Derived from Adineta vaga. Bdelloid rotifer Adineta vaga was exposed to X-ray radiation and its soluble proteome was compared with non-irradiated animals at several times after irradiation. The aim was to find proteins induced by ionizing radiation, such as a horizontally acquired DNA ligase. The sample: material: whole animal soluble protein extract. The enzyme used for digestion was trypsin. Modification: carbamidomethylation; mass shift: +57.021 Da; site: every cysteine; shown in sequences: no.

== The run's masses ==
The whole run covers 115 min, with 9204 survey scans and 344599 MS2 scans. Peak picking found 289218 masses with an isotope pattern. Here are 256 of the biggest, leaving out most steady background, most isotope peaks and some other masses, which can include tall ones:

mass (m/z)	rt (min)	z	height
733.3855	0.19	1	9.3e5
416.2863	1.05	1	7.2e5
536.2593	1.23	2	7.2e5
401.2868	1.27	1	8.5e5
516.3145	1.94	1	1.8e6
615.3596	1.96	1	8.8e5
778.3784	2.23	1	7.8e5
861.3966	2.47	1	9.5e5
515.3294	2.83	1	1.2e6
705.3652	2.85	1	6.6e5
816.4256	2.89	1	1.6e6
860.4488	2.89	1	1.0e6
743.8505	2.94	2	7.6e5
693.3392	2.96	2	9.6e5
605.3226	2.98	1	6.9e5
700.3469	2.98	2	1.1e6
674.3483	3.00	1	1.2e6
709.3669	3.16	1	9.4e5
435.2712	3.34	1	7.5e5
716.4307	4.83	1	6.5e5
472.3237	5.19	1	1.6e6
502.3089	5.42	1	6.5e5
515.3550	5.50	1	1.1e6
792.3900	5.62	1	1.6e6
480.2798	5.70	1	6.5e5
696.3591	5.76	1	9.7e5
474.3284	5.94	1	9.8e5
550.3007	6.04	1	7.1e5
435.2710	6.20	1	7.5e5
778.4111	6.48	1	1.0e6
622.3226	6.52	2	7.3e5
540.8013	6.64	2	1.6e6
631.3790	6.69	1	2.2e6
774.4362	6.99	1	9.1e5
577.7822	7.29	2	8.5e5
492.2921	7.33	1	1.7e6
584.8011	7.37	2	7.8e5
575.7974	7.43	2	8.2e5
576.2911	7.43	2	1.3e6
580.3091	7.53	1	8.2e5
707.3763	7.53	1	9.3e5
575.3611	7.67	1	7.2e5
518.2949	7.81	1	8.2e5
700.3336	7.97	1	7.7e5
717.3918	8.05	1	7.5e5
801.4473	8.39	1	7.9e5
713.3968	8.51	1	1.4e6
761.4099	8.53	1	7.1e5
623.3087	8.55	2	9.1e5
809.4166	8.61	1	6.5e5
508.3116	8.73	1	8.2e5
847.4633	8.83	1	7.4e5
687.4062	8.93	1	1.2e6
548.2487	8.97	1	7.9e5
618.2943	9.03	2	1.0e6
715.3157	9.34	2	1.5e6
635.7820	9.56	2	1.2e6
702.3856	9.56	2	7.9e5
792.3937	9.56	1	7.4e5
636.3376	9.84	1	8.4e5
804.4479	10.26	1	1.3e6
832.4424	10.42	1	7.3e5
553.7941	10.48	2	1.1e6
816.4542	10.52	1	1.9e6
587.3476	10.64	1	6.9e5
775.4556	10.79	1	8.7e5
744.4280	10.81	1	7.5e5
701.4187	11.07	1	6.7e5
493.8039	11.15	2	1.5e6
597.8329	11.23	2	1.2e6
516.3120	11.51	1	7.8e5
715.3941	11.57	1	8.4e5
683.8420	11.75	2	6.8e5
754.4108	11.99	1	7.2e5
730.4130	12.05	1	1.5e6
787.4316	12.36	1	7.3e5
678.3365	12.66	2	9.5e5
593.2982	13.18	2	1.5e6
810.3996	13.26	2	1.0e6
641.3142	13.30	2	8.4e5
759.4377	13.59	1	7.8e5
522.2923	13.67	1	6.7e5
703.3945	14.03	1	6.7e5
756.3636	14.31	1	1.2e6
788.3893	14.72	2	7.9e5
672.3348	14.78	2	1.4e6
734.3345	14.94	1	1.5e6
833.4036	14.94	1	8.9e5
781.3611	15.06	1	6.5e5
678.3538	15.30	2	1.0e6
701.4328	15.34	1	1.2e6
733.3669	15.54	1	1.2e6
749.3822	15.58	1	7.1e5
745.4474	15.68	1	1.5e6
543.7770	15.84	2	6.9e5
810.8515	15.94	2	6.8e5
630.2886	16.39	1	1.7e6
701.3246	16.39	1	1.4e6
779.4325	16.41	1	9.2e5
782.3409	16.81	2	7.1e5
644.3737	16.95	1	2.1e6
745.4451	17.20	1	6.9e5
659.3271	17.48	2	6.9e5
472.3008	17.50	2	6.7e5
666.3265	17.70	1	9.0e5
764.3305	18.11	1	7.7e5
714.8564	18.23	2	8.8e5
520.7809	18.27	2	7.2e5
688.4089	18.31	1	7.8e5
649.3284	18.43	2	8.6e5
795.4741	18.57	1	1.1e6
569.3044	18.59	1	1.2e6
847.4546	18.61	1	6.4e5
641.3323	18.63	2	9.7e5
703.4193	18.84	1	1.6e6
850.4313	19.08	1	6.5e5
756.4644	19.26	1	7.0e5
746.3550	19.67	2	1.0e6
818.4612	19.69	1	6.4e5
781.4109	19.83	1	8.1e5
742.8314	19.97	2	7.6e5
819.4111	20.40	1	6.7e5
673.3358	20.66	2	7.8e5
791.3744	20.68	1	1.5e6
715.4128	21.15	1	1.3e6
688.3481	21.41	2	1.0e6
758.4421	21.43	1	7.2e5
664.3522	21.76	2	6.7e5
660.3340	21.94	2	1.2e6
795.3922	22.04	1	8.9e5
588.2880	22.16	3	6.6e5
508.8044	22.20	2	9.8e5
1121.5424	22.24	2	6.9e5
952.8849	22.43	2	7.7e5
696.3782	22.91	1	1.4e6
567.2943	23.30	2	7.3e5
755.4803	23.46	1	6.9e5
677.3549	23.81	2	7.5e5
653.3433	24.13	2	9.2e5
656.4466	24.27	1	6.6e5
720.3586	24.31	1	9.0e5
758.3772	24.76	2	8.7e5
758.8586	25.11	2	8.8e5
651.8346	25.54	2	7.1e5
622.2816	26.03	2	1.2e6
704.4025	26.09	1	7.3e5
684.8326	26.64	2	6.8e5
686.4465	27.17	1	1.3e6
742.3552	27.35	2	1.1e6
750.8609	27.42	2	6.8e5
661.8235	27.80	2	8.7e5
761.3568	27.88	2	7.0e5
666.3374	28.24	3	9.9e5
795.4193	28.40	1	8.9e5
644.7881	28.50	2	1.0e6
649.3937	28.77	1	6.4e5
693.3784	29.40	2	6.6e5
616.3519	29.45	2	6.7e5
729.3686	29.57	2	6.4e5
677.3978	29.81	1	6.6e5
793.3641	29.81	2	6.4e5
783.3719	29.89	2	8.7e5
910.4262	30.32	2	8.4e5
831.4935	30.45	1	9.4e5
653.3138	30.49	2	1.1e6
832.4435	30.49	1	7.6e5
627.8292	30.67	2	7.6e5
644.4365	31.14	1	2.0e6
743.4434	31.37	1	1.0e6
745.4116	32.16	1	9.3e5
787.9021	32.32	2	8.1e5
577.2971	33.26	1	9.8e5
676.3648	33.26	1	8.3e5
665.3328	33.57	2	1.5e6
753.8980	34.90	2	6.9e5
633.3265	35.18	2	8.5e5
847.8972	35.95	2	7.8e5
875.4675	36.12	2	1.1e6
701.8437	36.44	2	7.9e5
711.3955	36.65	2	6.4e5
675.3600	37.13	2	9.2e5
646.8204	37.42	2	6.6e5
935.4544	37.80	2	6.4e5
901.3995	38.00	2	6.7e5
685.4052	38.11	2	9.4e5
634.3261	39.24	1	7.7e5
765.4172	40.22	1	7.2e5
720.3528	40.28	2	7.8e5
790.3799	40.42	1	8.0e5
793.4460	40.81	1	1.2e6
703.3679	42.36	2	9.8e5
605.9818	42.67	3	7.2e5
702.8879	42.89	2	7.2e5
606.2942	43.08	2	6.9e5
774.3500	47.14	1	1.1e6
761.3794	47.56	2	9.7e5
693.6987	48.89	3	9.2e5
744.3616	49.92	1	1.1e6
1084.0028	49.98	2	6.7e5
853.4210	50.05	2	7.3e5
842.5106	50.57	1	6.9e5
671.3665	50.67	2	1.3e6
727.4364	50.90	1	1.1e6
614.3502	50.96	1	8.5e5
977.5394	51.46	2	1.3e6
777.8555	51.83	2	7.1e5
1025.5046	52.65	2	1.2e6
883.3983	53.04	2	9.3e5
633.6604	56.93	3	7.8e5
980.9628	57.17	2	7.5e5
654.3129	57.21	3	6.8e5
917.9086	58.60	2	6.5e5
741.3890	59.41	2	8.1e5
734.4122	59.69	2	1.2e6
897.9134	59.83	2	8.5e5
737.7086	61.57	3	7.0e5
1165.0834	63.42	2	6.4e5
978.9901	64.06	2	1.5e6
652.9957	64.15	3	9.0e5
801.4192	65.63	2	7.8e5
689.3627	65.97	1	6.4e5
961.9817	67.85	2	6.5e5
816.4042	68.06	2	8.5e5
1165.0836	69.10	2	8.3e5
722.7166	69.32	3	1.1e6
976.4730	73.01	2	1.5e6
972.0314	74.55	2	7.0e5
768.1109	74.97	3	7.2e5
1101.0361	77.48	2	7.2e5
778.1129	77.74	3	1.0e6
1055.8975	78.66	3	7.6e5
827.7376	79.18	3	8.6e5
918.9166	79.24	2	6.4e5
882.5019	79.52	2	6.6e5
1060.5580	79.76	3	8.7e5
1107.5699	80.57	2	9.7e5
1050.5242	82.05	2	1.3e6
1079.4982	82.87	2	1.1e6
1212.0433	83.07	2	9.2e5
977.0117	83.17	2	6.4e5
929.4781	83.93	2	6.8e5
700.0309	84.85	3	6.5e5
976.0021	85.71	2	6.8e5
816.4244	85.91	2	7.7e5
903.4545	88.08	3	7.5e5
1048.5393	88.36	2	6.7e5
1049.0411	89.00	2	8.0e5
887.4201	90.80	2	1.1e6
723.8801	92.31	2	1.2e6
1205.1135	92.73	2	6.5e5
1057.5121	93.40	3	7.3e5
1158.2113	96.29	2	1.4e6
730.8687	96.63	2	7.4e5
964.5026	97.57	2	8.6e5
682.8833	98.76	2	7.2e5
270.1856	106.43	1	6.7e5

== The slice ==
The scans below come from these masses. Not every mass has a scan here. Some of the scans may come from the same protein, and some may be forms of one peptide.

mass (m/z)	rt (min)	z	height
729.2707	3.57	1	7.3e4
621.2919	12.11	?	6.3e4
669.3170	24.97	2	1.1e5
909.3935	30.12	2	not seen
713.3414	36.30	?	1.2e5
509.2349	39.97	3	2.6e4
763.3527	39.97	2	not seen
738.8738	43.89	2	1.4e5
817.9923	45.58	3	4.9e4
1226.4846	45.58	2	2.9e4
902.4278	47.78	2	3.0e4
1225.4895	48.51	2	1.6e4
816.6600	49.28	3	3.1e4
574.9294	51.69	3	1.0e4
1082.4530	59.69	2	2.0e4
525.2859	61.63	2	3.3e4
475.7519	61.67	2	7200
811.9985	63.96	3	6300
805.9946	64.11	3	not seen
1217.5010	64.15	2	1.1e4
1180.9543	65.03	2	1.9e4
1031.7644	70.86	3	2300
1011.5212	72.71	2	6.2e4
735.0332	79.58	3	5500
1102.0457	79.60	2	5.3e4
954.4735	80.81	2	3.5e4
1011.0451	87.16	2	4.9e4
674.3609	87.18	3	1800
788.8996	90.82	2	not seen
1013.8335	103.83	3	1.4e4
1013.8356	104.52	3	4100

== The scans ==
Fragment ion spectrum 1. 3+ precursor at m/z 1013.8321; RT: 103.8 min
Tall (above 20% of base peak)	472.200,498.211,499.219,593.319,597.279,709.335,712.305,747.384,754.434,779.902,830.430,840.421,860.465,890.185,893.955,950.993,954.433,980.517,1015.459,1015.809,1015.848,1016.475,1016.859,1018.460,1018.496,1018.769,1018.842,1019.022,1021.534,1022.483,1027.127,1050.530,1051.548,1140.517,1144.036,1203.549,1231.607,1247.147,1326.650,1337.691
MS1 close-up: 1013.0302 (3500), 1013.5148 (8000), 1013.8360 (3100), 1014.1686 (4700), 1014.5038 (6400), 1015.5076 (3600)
Assignments: y3 +YCR (498.211), y4 +V (597.279), y5 +D (712.305), y7 +EI (954.433), y8 +W (1140.517), b7 (754.434)
Best match: VELEGIIYADNQNVVELWEIDVYCR - 0.90

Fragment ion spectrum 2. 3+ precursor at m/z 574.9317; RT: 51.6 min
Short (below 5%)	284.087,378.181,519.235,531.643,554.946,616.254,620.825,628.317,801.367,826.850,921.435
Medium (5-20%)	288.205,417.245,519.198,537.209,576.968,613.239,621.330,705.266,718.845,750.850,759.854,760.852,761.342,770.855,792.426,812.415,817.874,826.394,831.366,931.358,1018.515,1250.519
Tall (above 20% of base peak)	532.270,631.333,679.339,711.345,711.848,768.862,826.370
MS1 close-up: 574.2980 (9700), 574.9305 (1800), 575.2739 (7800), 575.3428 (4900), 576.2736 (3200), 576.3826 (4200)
Assignments: y2 +LR (288.205), y3 +E (417.245), y4 +D (532.270), y5 +F (679.339), y6 +I (792.426), y8 +PE (1018.515), y10++ +SR (631.333), y11++ +C (711.345), y12++ +D (768.862), y13++ +D (826.370), b6 (705.266), b8 +PE (931.358), y12-H2O++ (759.854), y13-NH3++ (817.874), b3-H2O (284.087), internal DCSR (519.198), y11++ M+1 (711.848)
Best match: ADDCSRPEIFDELR - 0.99

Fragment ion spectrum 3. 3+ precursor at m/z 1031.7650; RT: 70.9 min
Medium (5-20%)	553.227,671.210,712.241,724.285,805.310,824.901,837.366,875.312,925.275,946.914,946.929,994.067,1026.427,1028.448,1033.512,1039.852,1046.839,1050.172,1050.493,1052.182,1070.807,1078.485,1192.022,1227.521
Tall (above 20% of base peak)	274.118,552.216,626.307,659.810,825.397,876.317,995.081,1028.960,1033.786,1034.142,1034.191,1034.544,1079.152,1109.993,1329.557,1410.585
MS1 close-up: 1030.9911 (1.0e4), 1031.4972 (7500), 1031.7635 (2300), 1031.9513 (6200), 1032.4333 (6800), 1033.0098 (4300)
Assignments: y11++ (626.307), y14++ +PNW (824.901), y16++ +DE (946.929), y17++ +Y (1028.448), y18++ +Y (1109.993), y22++ (1410.585), y23+++ +C (994.067), b2 +IC (274.118), b4 +YD (552.216), b5 +C (712.241), b6 +Y (875.312)
Best match: ICYDCYYYDEPNWPCDKFTVADAK - 0.90

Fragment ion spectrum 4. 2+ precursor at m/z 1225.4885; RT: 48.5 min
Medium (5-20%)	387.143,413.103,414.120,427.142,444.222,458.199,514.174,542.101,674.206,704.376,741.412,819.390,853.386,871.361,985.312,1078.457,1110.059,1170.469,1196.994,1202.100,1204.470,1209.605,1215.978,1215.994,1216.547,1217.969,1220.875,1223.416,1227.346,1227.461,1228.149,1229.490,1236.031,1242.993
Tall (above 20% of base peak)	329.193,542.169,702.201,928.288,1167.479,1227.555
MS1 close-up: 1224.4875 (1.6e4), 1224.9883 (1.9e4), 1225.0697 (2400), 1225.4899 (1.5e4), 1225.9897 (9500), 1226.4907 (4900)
Assignments: no ion series assigned
Best match: none found

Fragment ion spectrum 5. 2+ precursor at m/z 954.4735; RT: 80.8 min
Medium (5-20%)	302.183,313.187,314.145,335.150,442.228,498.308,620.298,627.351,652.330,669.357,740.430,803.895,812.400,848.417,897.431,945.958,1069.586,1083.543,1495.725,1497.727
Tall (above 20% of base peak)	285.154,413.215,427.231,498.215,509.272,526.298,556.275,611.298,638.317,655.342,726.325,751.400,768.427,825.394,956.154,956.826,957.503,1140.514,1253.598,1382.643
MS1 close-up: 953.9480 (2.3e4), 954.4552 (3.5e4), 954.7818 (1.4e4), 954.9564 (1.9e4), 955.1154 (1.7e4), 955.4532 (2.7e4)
Assignments: y2 +CR (335.150), y3 +Y (498.215), y4 +L (611.298), y5 +D (726.325), y6 +V (825.394), y8 +WE (1140.514), y9 +L (1253.598), y10 +E (1382.643), y11 +L (1495.725), y12++ +Q (812.400), b3 +VNA (285.154), b4 +Q (413.215), b5 +L (526.298), b6 +E (655.342), b7 +L (768.427), b9 +WE (1083.543), b5-NH3 (509.272), b6-NH3 (638.317), b7-NH3 (751.400), a5 (498.308), a6 (627.351), a7 (740.430), precursor-NH3++ (945.958), internal AQL (313.187), internal NAQ (314.145), internal NAQL (427.231), internal AQLE (442.228)
Best match: VNAQLELWEVDLYCR - 0.99

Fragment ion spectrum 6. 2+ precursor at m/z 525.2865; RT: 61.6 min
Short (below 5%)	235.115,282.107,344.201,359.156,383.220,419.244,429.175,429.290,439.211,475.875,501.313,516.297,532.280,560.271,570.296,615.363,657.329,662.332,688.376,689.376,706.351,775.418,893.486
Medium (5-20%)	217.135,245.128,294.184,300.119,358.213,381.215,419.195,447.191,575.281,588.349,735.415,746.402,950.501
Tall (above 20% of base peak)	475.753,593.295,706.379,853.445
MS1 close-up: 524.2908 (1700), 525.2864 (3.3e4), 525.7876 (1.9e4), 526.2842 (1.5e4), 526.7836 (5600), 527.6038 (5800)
Assignments: y2 +FK (294.184), y3 +S (381.215), y5 +PD (593.295), y6 +I (706.379), y7 +F (853.445), y8 +P (950.501), y8++ (475.753), b3 +VPF (344.201), y5-H2O (575.281), y6-H2O (688.376), internal PF-CO (217.135), internal PF (245.128), internal PDS-H2O (282.107), internal PDS (300.119), internal PFI (358.213), internal PDSF (447.191), internal PFIPD (570.296), internal PFIPDS (657.329)
Best match: VPFIPDSFK - 0.99

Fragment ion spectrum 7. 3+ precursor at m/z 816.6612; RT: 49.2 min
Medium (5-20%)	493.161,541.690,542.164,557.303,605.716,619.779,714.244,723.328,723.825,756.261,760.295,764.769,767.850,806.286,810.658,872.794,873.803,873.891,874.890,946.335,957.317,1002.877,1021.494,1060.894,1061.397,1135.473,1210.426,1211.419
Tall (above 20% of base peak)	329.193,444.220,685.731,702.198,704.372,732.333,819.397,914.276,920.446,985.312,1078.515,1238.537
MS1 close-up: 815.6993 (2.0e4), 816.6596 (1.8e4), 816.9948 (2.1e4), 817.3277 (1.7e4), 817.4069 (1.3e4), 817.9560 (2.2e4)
Assignments: y3 +PGR (329.193), y4 +D (444.220), y5 +L (557.303), y6 +F (704.372), y7 +D (819.397), y8 +T (920.446), y9 +T (1021.494), y10 +G (1078.515), y11 +C (1238.537), y11++ (619.779), y13++ +PQ (732.333), y14++ +A (767.850), y16++ +PD (873.891), b4 (542.164), b5 +C (702.198), b7 +PD (914.276), b8 +A (985.312), b8++ (493.161), b9++ +P (541.690), b10 +Q (1210.426), b10++ (605.716), b11++ +C (685.731), b12++ +G (714.244), b13++ +T (764.769), b15++ +TD (872.794), b16++ +F (946.335), b17++ +L (1002.877), y13-H2O++ (723.328), y13-NH3++ (723.825), b14-H2O++ (806.286), a8 (957.317), precursor-H2O+++ (810.658)
Best match: DCHECPDAPQCGTTDFLDPGR - 0.55; else DCHECPDAPQCGTESFLDPGR - 0.10; else DCHECPEGPQCGTTDFLDPGR - 0.10; else anything else - 0.25

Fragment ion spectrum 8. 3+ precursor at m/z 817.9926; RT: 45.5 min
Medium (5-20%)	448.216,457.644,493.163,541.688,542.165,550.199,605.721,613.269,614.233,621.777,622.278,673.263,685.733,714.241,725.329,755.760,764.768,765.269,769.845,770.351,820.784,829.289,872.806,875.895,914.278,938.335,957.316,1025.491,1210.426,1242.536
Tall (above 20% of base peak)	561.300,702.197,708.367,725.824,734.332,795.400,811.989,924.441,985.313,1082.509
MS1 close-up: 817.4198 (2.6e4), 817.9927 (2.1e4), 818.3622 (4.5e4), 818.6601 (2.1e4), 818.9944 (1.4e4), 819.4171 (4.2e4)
Assignments: y4 (448.216), y5 +L (561.300), y6 +F (708.367), y7 +S (795.400), y8 +E (924.441), y9 +T (1025.491), y10 +G (1082.509), y11 +C (1242.536), y11++ (621.777), y13++ +PQ (734.332), y14++ +A (769.845), y16++ +PD (875.895), b4 (542.165), b5 +C (702.197), b7 +PD (914.278), b7++ (457.644), b8 +A (985.313), b8++ (493.163), b9++ +P (541.688), b10 +Q (1210.426), b10++ (605.721), b11++ +C (685.733), b12++ +G (714.241), b13++ +T (764.768), b14++ +E (829.289), b15++ +S (872.806), y11-NH3++ (613.269), y13-H2O++ (725.329), y13-NH3++ (725.824), b13-H2O++ (755.760), b14-NH3++ (820.784), a8 (957.316), precursor-H2O+++ (811.989), internal PQCGTE (673.263), y11++ M+1 (622.278), b13++ M+1 (765.269), y14++ M+1 (770.351)
Best match: DCHECPDAPQCGTESFLDASR - 0.99

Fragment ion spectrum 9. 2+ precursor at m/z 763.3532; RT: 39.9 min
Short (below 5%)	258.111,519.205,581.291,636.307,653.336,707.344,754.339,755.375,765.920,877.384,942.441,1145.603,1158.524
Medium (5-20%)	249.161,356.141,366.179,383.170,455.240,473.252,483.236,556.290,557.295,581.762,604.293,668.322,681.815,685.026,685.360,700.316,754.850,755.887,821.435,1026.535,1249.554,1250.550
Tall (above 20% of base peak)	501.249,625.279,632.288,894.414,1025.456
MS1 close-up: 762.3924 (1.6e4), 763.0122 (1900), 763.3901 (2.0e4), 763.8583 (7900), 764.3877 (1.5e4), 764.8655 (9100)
Assignments: y4 (581.291), y5 +S (668.322), y7 +PE (894.414), y8 +M (1025.456), y9++ +H (581.762), y10 +S (1249.554), y10++ (625.279), y11++ +I (681.815), b4 (501.249), b5 +M (632.288), y7-NH3 (877.384), b4-H2O (483.236), a2 (249.161), a4 (473.252), a5 (604.293), precursor-H2O++ (754.339), precursor-NH3++ (754.850), internal SHM (356.141), y10 M+1 (1250.550)
Best match: YISHMPESFQMR - 0.99

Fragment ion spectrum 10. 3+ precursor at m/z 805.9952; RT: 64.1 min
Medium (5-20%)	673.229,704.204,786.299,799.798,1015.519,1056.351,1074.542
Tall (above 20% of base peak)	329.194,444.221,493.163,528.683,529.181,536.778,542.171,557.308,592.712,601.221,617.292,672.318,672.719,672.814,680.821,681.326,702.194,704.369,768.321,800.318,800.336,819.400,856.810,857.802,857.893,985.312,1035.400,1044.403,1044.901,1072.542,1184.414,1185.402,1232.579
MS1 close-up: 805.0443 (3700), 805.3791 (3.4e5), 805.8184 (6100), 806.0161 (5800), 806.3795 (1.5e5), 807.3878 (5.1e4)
Assignments: y3 +PGR (329.194), y4 +D (444.221), y5 +L (557.308), y6 +F (704.369), y7 +D (819.400), y9 +T[Dehydrated]L (1015.519), y10 +G (1072.542), y10++ (536.778), y11 +C (1232.579), y12++ +Q (680.821), y16++ (857.893), b4 (542.171), b5 +C (702.194), b8 +PDA (985.312), b8++ (493.163), b9 +A (1056.351), b9++ (528.683), b10 +Q (1184.414), b10++ (592.712), b11++ +C (672.719), b15++ (856.810), b18++ +FLD (1044.403), y12-NH3++ (672.318), b18-H2O++ (1035.400), precursor-NH3+++ (800.318), y12-NH3++ M+1 (672.814), y12++ M+1 (681.326)
Best match: DCHECPDAAQCGT[Dehydrated]LDFLDPGR - 0.85; else anything else - 0.15

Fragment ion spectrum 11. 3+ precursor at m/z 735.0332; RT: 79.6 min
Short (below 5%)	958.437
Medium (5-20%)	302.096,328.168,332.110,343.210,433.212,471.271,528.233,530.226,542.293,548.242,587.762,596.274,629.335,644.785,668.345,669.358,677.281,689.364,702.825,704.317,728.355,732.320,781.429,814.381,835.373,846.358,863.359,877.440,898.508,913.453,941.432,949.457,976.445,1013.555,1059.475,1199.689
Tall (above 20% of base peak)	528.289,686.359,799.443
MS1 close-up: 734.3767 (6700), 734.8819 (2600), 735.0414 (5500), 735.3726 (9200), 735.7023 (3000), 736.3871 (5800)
Assignments: y3 +PAR (343.210), y4 +Q (471.271), y5 +G (528.289), y6 +T (629.335), y7 +G (686.359), y8 +L (799.443), y9 +V (898.508), b4 (433.212), b5 +D (548.242), b6 +E (677.281), b7 +W (863.359), b8 +L (976.445), y7-H2O (668.345), y8-H2O (781.429), b3-H2O (328.168), b5-H2O (530.226), b8-H2O (958.437), internal SDE (332.110)
Best match: MTLSDEWLNTNVLGTGQPAR - 0.99

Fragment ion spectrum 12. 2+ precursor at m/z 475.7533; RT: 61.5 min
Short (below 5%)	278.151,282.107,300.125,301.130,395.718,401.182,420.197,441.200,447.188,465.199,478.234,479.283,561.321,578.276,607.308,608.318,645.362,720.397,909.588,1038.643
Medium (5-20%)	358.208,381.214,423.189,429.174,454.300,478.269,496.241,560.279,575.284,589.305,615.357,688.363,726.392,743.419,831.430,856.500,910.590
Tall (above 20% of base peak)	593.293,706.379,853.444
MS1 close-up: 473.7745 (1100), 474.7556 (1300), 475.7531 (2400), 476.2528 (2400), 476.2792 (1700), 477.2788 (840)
Relative to scan 6, the neutral mass is about 99.07 Da lighter. Shared peaks include scan 6's y3, y5, y6 and y7.
Assignments: y3 +SFK (381.214), y4 +D (496.241), y5 +P (593.293), y6 +I (706.379), y7 +F (853.444), y4-H2O (478.234), y5-H2O (575.284), y6-H2O (688.363), internal PDSF (447.188)
Best match: PFIPDSFK - 0.99

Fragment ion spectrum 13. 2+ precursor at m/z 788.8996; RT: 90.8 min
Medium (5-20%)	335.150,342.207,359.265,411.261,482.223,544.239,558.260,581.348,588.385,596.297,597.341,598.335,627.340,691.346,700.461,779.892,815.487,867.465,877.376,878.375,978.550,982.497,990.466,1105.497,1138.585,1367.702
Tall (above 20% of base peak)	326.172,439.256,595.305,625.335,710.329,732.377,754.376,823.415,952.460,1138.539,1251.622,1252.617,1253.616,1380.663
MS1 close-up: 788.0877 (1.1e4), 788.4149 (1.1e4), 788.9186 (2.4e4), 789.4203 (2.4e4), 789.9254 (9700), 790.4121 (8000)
Assignments: y2 +CR (335.150), y3 +F (482.223), y4 +L (595.305), y5 +D (710.329), y6 +I (823.415), y7 +E (952.460), y8 +W (1138.539), y9 +L (1251.622), y10 +E (1380.663), b3 +PVE (326.172), b4 +L (439.256), b5 +W (625.335), b6 +E (754.376), b7 +I (867.465), b8 +D (982.497), a4 (411.261), a5 (597.341), precursor-H2O++ (779.892), internal WEID (544.239), internal ELWE (558.260), y9 M+1 (1252.617), y9 M+2 (1253.616)
Best match: PVELWEIDLFCR - 0.85; else PVEIWEIDLFCR - 0.05; else PVELWEIDIFCR - 0.05

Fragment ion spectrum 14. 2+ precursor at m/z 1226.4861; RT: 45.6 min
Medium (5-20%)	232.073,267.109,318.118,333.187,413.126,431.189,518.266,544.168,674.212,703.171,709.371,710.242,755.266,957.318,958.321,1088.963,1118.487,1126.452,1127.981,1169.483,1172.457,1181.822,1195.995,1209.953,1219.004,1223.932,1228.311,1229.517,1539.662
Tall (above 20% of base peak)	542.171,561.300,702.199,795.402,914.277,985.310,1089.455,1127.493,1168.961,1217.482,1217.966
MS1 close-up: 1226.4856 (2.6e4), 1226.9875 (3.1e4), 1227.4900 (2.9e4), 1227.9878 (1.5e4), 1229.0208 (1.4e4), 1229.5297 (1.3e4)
Same neutral mass as scan 8, at another charge and at about the same time. The peaks in common include scan 8's b4, b5, b7, b8, y5 and y7.
Assignments: y3 +ASR (333.187), y5 +LD (561.300), y7 +SF (795.402), y19++ (1088.963), y20++ +C (1168.961), b3 +DCH (413.126), b4 +E (542.171), b5 +C (702.199), b7 +PD (914.277), b8 +A (985.310), y4-NH3 (431.189), a8 (957.318), precursor-H2O++ (1217.482), precursor-NH3++ (1217.966), internal HE (267.109)
Best match: DCHECPDAPQCGTESFLDASR - 0.99

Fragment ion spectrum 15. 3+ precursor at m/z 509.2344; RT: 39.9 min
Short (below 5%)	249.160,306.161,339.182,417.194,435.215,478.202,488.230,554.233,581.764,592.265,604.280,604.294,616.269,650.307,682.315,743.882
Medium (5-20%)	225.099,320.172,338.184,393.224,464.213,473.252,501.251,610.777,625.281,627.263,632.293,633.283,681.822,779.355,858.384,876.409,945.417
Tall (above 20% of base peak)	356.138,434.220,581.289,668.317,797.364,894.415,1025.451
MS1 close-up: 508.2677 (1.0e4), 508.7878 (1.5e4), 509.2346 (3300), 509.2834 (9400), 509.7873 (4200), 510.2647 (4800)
The same neutral mass as scan 9, in a different charge state and at about the same time. The peaks in common include that scan's b5, y4, y5, y7, y8, y9++, y10++ and y11++.
Assignments: y2 +MR (306.161), y3 +Q (434.220), y4 +F (581.289), y5 +S (668.317), y6 +E (797.364), y7 +P (894.415), y8 +M (1025.451), y9++ +H (581.764), y10++ +S (625.281), y11++ +I (681.822), b4 (501.251), b5 +M (632.293), b7 +PE (858.384), b8 +S (945.417), b10++ +FQ (610.777), y3-NH3 (417.194), y5-H2O (650.307), y6-H2O (779.355), y7-H2O (876.409), y10-H2O++ (616.269), b8-H2O++ (464.213), a2 (249.160), a4 (473.252), a5 (604.294), internal SH (225.099), internal ISH-H2O (320.172), internal ISH (338.184), internal SHM (356.138)
Best match: YISHMPESFQMR - 0.99

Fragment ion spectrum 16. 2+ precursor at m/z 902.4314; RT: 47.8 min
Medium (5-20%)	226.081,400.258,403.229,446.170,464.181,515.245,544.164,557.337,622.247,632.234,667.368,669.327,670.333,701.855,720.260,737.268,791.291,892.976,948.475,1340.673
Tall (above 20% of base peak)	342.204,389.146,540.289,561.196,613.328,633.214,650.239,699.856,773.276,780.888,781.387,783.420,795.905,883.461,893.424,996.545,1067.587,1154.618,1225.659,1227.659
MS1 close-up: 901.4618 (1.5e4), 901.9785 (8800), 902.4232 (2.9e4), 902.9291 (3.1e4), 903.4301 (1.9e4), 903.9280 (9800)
Assignments: y3 +IDR (403.229), y4 +H (540.289), y5 +E (669.327), y7 +TL (883.461), y8 +I (996.545), y9 +A (1067.587), y10 +S (1154.618), y11 +A (1225.659), y11++ (613.328), y12 +D (1340.673), y14++ +YG (780.888), b4 (464.181), b6 +DA (650.239), b7 +S (737.268), b2-H2O (226.081), b3-H2O (389.146), b4-H2O (446.170), b5-H2O (561.196), b6-H2O (632.234), b6-NH3 (633.214), b7-NH3 (720.260), b8-NH3 (791.291), a6 (622.247), precursor-H2O++ (893.424), y14++ M+1 (781.387)
Best match: ENYGDASAITLEHIDR - 0.99

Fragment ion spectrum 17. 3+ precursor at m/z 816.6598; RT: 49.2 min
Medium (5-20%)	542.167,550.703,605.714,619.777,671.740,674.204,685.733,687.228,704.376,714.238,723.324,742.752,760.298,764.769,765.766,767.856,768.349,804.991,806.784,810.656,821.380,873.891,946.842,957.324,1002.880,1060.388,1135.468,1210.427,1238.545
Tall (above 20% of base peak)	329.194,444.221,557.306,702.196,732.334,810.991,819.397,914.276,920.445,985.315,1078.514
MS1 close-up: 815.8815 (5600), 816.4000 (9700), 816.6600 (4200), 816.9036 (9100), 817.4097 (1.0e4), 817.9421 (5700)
Assignments: y3 +PGR (329.194), y4 +D (444.221), y5 +L (557.306), y6 +F (704.376), y7 +D (819.397), y8 +T (920.445), y10 +GT (1078.514), y11 +C (1238.545), y11++ (619.777), y13++ +PQ (732.334), y14++ +A (767.856), y16++ +PD (873.891), b4 (542.167), b5 +C (702.196), b7 +PD (914.276), b8 +A (985.315), b10 +PQ (1210.427), b10++ (605.714), b11++ +C (685.733), b12++ +G (714.238), b13++ +T (764.769), b17++ (1002.880), b18++ +D (1060.388), y13-H2O++ (723.324), b14-NH3++ (806.784), a5 (674.204), a8 (957.324), precursor-H2O+++ (810.656), precursor-NH3+++ (810.991)
Best match: DCHECPDAPQCGTTDFLDPGR - 0.45; else DCHECPDAPQCGTESFLDPGR - 0.15; else DCHECPEGPQCGTTDFLDPGR - 0.10; else anything else - 0.30

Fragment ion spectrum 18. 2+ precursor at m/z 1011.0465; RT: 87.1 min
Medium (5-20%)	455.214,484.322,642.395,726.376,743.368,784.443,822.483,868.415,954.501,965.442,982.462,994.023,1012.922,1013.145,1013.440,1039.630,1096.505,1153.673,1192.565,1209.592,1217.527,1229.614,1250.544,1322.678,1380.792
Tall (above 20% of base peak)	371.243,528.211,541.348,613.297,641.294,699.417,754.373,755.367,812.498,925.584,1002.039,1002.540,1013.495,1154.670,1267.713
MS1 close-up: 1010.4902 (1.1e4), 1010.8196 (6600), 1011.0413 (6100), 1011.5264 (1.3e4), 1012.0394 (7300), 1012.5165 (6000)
Assignments: y3 +PVR (371.243), y4 +L (484.322), y5 +G (541.348), y6 +T (642.395), y7 +G (699.417), y8 +L (812.498), y9 +I (925.584), y10 +N (1039.630), y11 +N (1153.673), y12 +N (1267.713), y13 +L (1380.792), y17++ (954.501), b4 (455.214), b5 +W (641.294), b6 +L (754.373), b7 +N (868.415), b8 +N (982.462), b9 +N (1096.505), b10 +I (1209.592), b11 +L (1322.678), b8-NH3 (965.442), b10-NH3 (1192.565), a5 (613.297), precursor-H2O++ (1002.039), precursor-NH3++ (1002.540), internal PDEW (528.211), y11 M+1 (1154.670)
Best match: LPDEWLNNNILGTGLPVR - 0.99

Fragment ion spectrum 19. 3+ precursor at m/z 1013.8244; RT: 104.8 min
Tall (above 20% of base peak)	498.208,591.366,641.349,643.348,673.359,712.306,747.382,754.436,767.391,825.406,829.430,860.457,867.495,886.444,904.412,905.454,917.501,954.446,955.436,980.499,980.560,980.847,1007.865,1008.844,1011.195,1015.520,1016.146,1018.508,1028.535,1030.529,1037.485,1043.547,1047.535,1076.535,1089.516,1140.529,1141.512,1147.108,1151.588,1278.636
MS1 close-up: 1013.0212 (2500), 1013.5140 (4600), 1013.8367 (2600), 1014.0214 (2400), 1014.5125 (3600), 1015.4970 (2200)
Same precursor as scan 1. Recurring here: that scan's b7, y3, y5, y7 and y8.
Assignments: y3 +YCR (498.208), y5 +DV (712.306), y6 +I (825.406), y7 +E (954.446), y8 +W (1140.529), b6 (641.349), b7 +I (754.436), b8 +Y (917.501)
Best match: VELEGIIYADNQNVVELWEIDVYCR - 0.90

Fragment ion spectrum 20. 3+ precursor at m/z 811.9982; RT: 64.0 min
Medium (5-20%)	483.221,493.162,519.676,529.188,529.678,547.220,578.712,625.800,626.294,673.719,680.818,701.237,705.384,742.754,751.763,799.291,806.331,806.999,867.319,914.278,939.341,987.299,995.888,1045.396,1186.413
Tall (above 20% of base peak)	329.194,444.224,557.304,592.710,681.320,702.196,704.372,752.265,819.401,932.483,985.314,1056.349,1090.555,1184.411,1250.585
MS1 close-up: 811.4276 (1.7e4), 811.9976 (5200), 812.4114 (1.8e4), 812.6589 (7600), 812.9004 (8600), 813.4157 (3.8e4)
Against scan 10, this peptide measures about 18.01 Da heavier. Shared peaks include that scan's b9, b10, b10++, y3, y4, y5, y6 and y7. Moved by the same mass: scan 10's y10 to 1090.555, y11 to 1250.585.
Assignments: y3 +PGR (329.194), y4 +D (444.224), y5 +L (557.304), y6 +F (704.372), y7 +D (819.401), y8 +L (932.483), y10 +GT (1090.555), y11 +C (1250.585), y11++ (625.800), b5 (702.196), b7 +PD (914.278), b8 +A (985.314), b8++ (493.162), b9 +A (1056.349), b10 +Q (1184.411), b10++ (592.710), b12++ +CG (701.237), b13++ +T (751.763), b16++ +LDF (939.341), b17++ +L (995.888), y12-H2O++ (680.818), y12-NH3++ (681.320), b9-H2O++ (519.676), b13-H2O++ (742.754), b14-H2O++ (799.291), precursor-NH3+++ (806.331), internal PDAAQ (483.221), b13++ M+1 (752.265)
Best match: DCHECPDAAQCGTLDFLDPGR - 0.99

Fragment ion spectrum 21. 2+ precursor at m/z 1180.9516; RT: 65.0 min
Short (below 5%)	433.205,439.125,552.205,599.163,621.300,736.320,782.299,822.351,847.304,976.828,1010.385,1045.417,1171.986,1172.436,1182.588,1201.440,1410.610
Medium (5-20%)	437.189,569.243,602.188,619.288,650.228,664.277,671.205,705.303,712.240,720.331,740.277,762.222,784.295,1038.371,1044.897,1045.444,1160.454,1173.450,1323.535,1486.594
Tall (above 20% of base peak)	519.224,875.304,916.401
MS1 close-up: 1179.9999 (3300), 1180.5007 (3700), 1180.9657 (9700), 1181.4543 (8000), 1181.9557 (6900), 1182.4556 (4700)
Against scan 3, this peptide measures about 732.38 Da lighter. The peaks in common include scan 3's b4, b5 and b6.
Assignments: y4 (519.224), y5 +W (705.303), y7 +PN (916.401), y8 +E (1045.444), y9 +D (1160.454), y10 +Y (1323.535), y11 +Y (1486.594), b3 +ICY (437.189), b4 +D (552.205), b5 +C (712.240), b6 +Y (875.304), b7 +Y (1038.371), b8 +Y (1201.440), precursor-NH3++ (1172.436), internal CYD (439.125), internal CYDC (599.163), internal YDCY (602.188), internal CYYY (650.228)
Best match: ICYDCYYYDEPNWPCDK - 0.99

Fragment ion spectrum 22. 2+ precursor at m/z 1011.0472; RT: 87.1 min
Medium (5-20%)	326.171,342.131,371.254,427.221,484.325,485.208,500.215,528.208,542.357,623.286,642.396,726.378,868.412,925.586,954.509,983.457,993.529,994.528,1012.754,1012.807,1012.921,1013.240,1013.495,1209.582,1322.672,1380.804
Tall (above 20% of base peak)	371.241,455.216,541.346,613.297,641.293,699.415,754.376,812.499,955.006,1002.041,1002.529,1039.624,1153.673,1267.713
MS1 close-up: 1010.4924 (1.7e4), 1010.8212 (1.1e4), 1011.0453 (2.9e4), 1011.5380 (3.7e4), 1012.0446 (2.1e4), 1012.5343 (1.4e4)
Same precursor as scan 18 and at about the same time. Recurring here: scan 18's y7, y8, y9, y10, y11, y12, y13 and y17++.
Assignments: y3 +PVR (371.241), y4 +L (484.325), y5 +G (541.346), y6 +T (642.396), y7 +G (699.415), y8 +L (812.499), y9 +I (925.586), y10 +N (1039.624), y11 +N (1153.673), y12 +N (1267.713), y13 +L (1380.804), y17++ (954.509), b3 +LPD (326.171), b4 +E (455.216), b5 +W (641.293), b6 +L (754.376), b7 +N (868.412), b10 +NNI (1209.582), b11 +L (1322.672), b5-H2O (623.286), a4 (427.221), a5 (613.297), a6 (726.378), precursor-H2O++ (1002.041), precursor-NH3++ (1002.529), internal PDE (342.131), internal PDEW (528.208), y17++ M+1 (955.006)
Best match: LPDEWLNNNILGTGLPVR - 0.99

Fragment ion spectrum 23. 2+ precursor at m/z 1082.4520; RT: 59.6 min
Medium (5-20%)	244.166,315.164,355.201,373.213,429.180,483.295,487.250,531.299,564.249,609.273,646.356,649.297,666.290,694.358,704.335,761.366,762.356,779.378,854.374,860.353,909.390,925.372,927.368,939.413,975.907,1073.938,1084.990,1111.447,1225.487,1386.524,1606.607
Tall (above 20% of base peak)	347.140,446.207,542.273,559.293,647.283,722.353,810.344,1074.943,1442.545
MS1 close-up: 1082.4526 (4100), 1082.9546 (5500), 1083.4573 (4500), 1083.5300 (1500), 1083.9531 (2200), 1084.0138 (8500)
Assignments: y2 +PK (244.166), y3 +E (373.213), y4 +N (487.250), y5 +C (647.283), y6 +Y (810.344), y7 +D (925.372), y8 +W (1111.447), y9 +N (1225.487), y11 +GC (1442.545), y14++ +VIY (909.390), b3 +TNM (347.140), b4 +V (446.207), b5 +I (559.293), b6 +Y (722.353), b7 +G (779.378), b8 +C (939.413), y3-H2O (355.201), b4-NH3 (429.180), b5-NH3 (542.273), b6-H2O (704.335), b7-H2O (761.366), b7-NH3 (762.356), a5 (531.299), a6 (694.358), precursor-NH3++ (1073.938)
Best match: TNMVIYGCNWDYCNEPK - 0.99

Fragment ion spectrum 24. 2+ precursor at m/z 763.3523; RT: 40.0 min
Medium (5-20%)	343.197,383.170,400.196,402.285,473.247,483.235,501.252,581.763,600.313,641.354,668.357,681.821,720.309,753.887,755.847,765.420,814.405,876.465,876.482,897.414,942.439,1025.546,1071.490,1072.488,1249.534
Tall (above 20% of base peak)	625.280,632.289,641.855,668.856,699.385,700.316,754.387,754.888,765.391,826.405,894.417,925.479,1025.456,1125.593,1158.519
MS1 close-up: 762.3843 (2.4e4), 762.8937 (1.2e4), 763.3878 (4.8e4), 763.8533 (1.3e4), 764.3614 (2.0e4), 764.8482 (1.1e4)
Same precursor as scan 9 and at about the same time. Shared peaks include scan 9's b4, b5, y7, y8, y9++, y10++ and y11++.
Assignments: y7 (894.417), y8 +M (1025.456), y9++ +H (581.763), y10++ +S (625.280), y11++ +I (681.821), b4 (501.252), b5 +M (632.289), b4-H2O (483.235), internal PESFQM (720.309)
Best match: YISHMPESFQMR - 0.90

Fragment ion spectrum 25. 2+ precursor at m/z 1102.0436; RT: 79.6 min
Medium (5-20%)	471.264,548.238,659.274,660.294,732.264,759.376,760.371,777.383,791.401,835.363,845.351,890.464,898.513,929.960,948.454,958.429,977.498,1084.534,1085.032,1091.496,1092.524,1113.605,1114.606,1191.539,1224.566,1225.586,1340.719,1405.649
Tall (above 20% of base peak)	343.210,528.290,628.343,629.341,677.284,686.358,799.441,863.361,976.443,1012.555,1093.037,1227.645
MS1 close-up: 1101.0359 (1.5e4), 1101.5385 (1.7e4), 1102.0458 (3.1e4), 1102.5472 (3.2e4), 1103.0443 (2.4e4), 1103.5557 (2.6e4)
Same neutral mass as scan 11, in a different charge state and at about the same time. Recurring here: scan 11's b8, y3, y4, y5, y6, y7, y8 and y9.
Assignments: y3 +PAR (343.210), y4 +Q (471.264), y5 +G (528.290), y6 +T (629.341), y7 +G (686.358), y8 +L (799.441), y9 +V (898.513), y10 +N (1012.555), y11 +T (1113.605), y12 +N (1227.645), y13 +L (1340.719), b5 (548.238), b6 +E (677.284), b7 +W (863.361), b8 +L (976.443), b10 +NT (1191.539), y18-NH3++ (977.498), b6-H2O (659.274), b7-H2O (845.351), b8-H2O (958.429), a7 (835.363), a8 (948.454), precursor-H2O++ (1093.037), y11 M+1 (1114.606)
Best match: MTLSDEWLNTNVLGTGQPAR - 0.99
Another precursor seems to contribute: DLYANTVLSGGTSMYPGIADR (2+, m/z 1101.03): y6 (628.343), b7 (777.383), y7 (791.401), b8 (890.464), y12 (1224.566)

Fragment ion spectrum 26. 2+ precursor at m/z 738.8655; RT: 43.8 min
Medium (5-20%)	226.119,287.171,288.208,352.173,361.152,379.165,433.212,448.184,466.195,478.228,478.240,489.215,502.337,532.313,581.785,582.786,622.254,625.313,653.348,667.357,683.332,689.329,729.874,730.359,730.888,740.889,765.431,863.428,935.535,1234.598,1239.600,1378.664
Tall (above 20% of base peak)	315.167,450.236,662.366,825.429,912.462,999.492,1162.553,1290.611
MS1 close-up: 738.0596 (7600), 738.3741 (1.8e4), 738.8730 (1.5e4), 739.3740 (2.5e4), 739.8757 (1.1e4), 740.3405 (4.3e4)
Assignments: y2 +IR (288.208), y4 +TI (502.337), y5 +C (662.366), y6 +Y (825.429), y7 +S (912.462), y8 +S (999.492), y9 +Y (1162.553), y9++ (581.785), y11 +GA (1290.611), y12++ +S (689.329), b4 (315.167), b5 +Y (478.228), b3-H2O (226.119), a4 (287.171), a5 (450.236), precursor-NH3++ (730.359)
Best match: VSGAYSSYCTIIR - 0.99

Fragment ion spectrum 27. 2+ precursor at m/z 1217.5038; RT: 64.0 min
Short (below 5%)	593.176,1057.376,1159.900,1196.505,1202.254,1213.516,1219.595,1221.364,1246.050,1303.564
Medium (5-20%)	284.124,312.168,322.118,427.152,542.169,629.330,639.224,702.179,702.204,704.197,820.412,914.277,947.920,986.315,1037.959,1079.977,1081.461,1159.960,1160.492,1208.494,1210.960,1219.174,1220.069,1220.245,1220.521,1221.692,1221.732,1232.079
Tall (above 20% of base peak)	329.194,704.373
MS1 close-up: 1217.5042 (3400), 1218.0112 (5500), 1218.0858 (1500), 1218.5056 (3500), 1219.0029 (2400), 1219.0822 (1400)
The same neutral mass as scan 20, at another charge and at about the same time. The peaks in common include that scan's b5, b7, y3 and y6.
Assignments: y3 +PGR (329.194), y6 +FLD (704.373), y19++ (1079.977), b4 (542.169), b5 +C (702.204), b7 +PD (914.277), y3-NH3 (312.168), precursor-H2O++ (1208.494), internal PDA (284.124)
Best match: DCHECPDAAQCGTLDFLDPGR - 0.90

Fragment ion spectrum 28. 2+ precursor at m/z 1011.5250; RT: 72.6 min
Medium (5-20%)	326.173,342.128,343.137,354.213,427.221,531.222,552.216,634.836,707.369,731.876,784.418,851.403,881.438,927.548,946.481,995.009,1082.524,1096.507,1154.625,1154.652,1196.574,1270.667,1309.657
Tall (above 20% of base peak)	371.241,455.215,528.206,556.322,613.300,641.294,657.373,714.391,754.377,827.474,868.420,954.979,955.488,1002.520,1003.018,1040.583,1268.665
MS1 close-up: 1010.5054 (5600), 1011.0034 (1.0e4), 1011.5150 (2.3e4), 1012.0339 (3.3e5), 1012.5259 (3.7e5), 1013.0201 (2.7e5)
Assignments: y3 +PVR (371.241), y5 +GQ (556.322), y6 +T (657.373), y7 +G (714.391), y8 +L (827.474), y10 +NV (1040.583), y11 +N (1154.625), y12 +N (1268.665), y12++ (634.836), y14++ +WL (784.418), y17++ +PDE (954.979), b3 +LPD (326.173), b4 +E (455.215), b5 +W (641.294), b6 +L (754.377), b7 +N (868.420), b9 +NN (1096.507), y3-NH3 (354.213), y17-NH3++ (946.481), b7-NH3 (851.403), a4 (427.221), a5 (613.300), precursor-H2O++ (1002.520), precursor-NH3++ (1003.018), internal PDE (342.128), internal NNN (343.137), internal PDEW (528.206), y17++ M+1 (955.488)
Best match: LPDEWLNNNVLGTGQPVR - 0.99

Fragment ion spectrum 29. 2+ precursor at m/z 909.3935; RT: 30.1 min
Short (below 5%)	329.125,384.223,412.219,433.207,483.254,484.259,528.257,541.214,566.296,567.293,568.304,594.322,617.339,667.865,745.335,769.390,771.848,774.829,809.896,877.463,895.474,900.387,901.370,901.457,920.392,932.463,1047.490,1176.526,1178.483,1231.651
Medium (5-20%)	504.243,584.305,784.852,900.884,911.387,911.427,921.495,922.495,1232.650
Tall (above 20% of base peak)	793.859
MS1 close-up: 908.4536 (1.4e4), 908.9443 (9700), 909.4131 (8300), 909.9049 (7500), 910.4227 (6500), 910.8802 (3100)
Assignments: y4 (528.257), y6 +QI (769.390), y7 +Y (932.463), y8 +D (1047.490), y9 +E (1176.526), y12++ +PDT (745.335), y13++ +P (793.859), b3 +CAP (329.125), b5 +PD (541.214), y13-H2O++ (784.852), precursor-H2O++ (900.387), precursor-NH3++ (900.884)
Best match: CAPPDTEDYQIDTHR - 0.99

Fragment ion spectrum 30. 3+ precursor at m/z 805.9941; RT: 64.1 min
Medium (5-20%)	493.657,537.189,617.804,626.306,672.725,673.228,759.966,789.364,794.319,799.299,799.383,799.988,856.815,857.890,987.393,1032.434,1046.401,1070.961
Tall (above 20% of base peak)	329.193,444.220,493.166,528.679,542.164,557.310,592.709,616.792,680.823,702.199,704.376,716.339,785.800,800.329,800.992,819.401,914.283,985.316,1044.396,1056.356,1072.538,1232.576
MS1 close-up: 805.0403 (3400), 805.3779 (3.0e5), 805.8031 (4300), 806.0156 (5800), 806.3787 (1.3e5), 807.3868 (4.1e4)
Same precursor as scan 10 and at about the same time. Recurring here: that scan's y4, y5, y6, y7, y10, y11, y12++ and y16++.
Assignments: y3 +PGR (329.193), y4 +D (444.220), y5 +L (557.310), y6 +F (704.376), y7 +D (819.401), y10 +GT[Dehydrated]L (1072.538), y11 +C (1232.576), y11++ (616.792), y12++ +Q (680.823), y13++ +A (716.339), y16++ +PDA (857.890), y19++ +HEC (1070.961), b4 (542.164), b5 +C (702.199), b7 +PD (914.283), b8 +A (985.316), b8++ (493.166), b9 +A (1056.356), b9++ (528.679), b10++ +Q (592.709), b11++ +C (672.725), b14++ +GT[Dehydrated]L (799.299), b15++ +D (856.815), b18++ +FLD (1044.396), precursor-H2O+++ (799.988), precursor-NH3+++ (800.329), b11++ M+1 (673.228)
Best match: DCHECPDAAQCGT[Dehydrated]LDFLDPGR - 0.85; else anything else - 0.15

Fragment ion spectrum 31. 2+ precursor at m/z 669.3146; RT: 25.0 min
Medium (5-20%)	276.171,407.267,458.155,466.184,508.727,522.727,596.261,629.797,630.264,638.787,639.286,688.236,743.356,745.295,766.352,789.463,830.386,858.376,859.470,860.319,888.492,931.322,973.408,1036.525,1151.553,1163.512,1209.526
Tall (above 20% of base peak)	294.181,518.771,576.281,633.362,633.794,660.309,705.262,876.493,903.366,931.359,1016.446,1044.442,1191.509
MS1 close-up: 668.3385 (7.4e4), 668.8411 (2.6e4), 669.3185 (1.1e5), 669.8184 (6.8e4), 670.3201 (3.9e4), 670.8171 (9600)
Assignments: y2 +FK (294.181), y3 +I (407.267), y5 +PE (633.362), y6 +R (789.463), y7 +S (876.493), y8 +C (1036.525), y8++ (518.771), y9 +D (1151.553), y9++ (576.281), y10++ +D (633.794), b6 (705.262), b8 +PE (931.359), b8++ (466.184), b9 +I (1044.442), b9++ (522.727), b10 +F (1191.509), b10++ (596.261), y2-H2O (276.171), y7-NH3 (859.470), b6-NH3 (688.236), a8 (903.366), a9 (1016.446), a10 (1163.512), precursor-H2O++ (660.309)
Best match: ADDCSRPEIFK - 0.80; else ADDCSRPELFK - 0.20

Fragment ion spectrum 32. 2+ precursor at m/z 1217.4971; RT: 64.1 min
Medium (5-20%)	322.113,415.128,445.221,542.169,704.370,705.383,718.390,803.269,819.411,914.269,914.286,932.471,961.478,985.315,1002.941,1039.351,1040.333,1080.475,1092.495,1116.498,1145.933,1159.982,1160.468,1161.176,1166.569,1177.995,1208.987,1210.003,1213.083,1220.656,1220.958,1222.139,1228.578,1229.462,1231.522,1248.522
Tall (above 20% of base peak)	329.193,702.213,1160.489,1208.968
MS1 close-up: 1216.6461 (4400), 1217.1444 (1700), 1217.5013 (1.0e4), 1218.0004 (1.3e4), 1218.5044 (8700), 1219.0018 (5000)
The same neutral mass as scan 20, at another charge and at about the same time. The peaks in common include scan 20's b7, b8, y3, y6, y7 and y8.
Assignments: y3 +PGR (329.193), y6 +FLD (704.370), y7 +D (819.411), y8 +L (932.471), y20++ (1159.982), b4 (542.169), b7 +CPD (914.269), b8 +A (985.315), y18-NH3++ (1002.941), precursor-NH3++ (1208.987), y20++ M+1 (1160.489)
Best match: DCHECPDAAQCGTLDFLDPGR - 0.90

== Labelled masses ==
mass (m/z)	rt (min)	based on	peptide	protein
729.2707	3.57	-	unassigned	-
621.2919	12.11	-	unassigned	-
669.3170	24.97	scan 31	ADDCSRPEIFK (I or L uncertain)	Sodefrin repeats A (B3G3Z6)
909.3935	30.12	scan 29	CAPPDTEDYQIDTHR	Sodefrin repeats A (B3G3Z6)
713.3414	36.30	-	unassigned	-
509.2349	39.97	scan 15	YISHMPESFQMR	Sodefrin repeats A (B3G3Z6)
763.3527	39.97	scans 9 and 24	YISHMPESFQMR	Sodefrin repeats A (B3G3Z6)
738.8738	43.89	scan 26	VSGAYSSYCTIIR	Sodefrin repeats A (B3G3Z6)
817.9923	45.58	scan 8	DCHECPDAPQCGTESFLDASR	Sodefrin repeats A (B3G3Z6)
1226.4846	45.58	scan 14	DCHECPDAPQCGTESFLDASR	Sodefrin repeats A (B3G3Z6)
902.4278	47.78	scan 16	ENYGDASAITLEHIDR	Sodefrin repeats A (B3G3Z6)
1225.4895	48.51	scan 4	unassigned	-
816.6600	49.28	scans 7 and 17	DCHECPDAPQCGTTDFLDPGR (uncertain)	Sodefrin repeats A (B3G3Z6), if the peptide is right
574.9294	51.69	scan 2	ADDCSRPEIFDELR	Sodefrin repeats A (B3G3Z6)
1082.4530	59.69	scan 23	TNMVIYGCNWDYCNEPK	Sodefrin repeats A (B3G3Z6)
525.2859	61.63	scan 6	VPFIPDSFK	Sodefrin repeats A (B3G3Z6)
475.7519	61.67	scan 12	PFIPDSFK	Sodefrin repeats A (B3G3Z6)
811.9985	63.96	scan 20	DCHECPDAAQCGTLDFLDPGR	Sodefrin repeats A (B3G3Z6)
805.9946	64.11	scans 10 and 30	DCHECPDAAQCGT[Dehydrated]LDFLDPGR	Sodefrin repeats A (B3G3Z6)
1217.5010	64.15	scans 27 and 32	DCHECPDAAQCGTLDFLDPGR	Sodefrin repeats A (B3G3Z6)
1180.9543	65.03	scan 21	ICYDCYYYDEPNWPCDK	Sodefrin repeats A (B3G3Z6)
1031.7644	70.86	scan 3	ICYDCYYYDEPNWPCDKFTVADAK	Sodefrin repeats A (B3G3Z6)
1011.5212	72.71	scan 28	LPDEWLNNNVLGTGQPVR	Sodefrin repeats A (B3G3Z6)
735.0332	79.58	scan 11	MTLSDEWLNTNVLGTGQPAR	Sodefrin repeats A (B3G3Z6)
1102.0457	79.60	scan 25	MTLSDEWLNTNVLGTGQPAR	Sodefrin repeats A (B3G3Z6)
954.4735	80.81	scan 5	VNAQLELWEVDLYCR	Sodefrin repeats A (B3G3Z6)
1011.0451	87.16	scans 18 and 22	LPDEWLNNNILGTGLPVR	Sodefrin repeats A (B3G3Z6)
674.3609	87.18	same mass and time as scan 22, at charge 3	LPDEWLNNNILGTGLPVR	Sodefrin repeats A (B3G3Z6)
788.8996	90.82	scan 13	PVELWEIDLFCR	Sodefrin repeats A (B3G3Z6)
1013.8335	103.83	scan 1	VELEGIIYADNQNVVELWEIDVYCR	Sodefrin repeats A (B3G3Z6)
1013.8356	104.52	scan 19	VELEGIIYADNQNVVELWEIDVYCR	Sodefrin repeats A (B3G3Z6)

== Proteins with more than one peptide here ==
- Scans 1, 2, 3, 5, 6, 8, 9, 10, 11, 12, 13, 14, 15, 16, 18, 19, 20, 21, 22, 23, 24, 25, 26, 27, 28, 29, 30, 31 and 32: 19 peptides of Sodefrin repeats A (B3G3Z6, Adineta vaga). These scans cover residues 907-924, 975-989, 1001-1026, 1088-1100, 1166-1215, 1259-1297, 1323-1346, 1355-1370, 1402-1469 and 1528-1539 of its 1708 residues. Scans 7 and 17 may belong here too.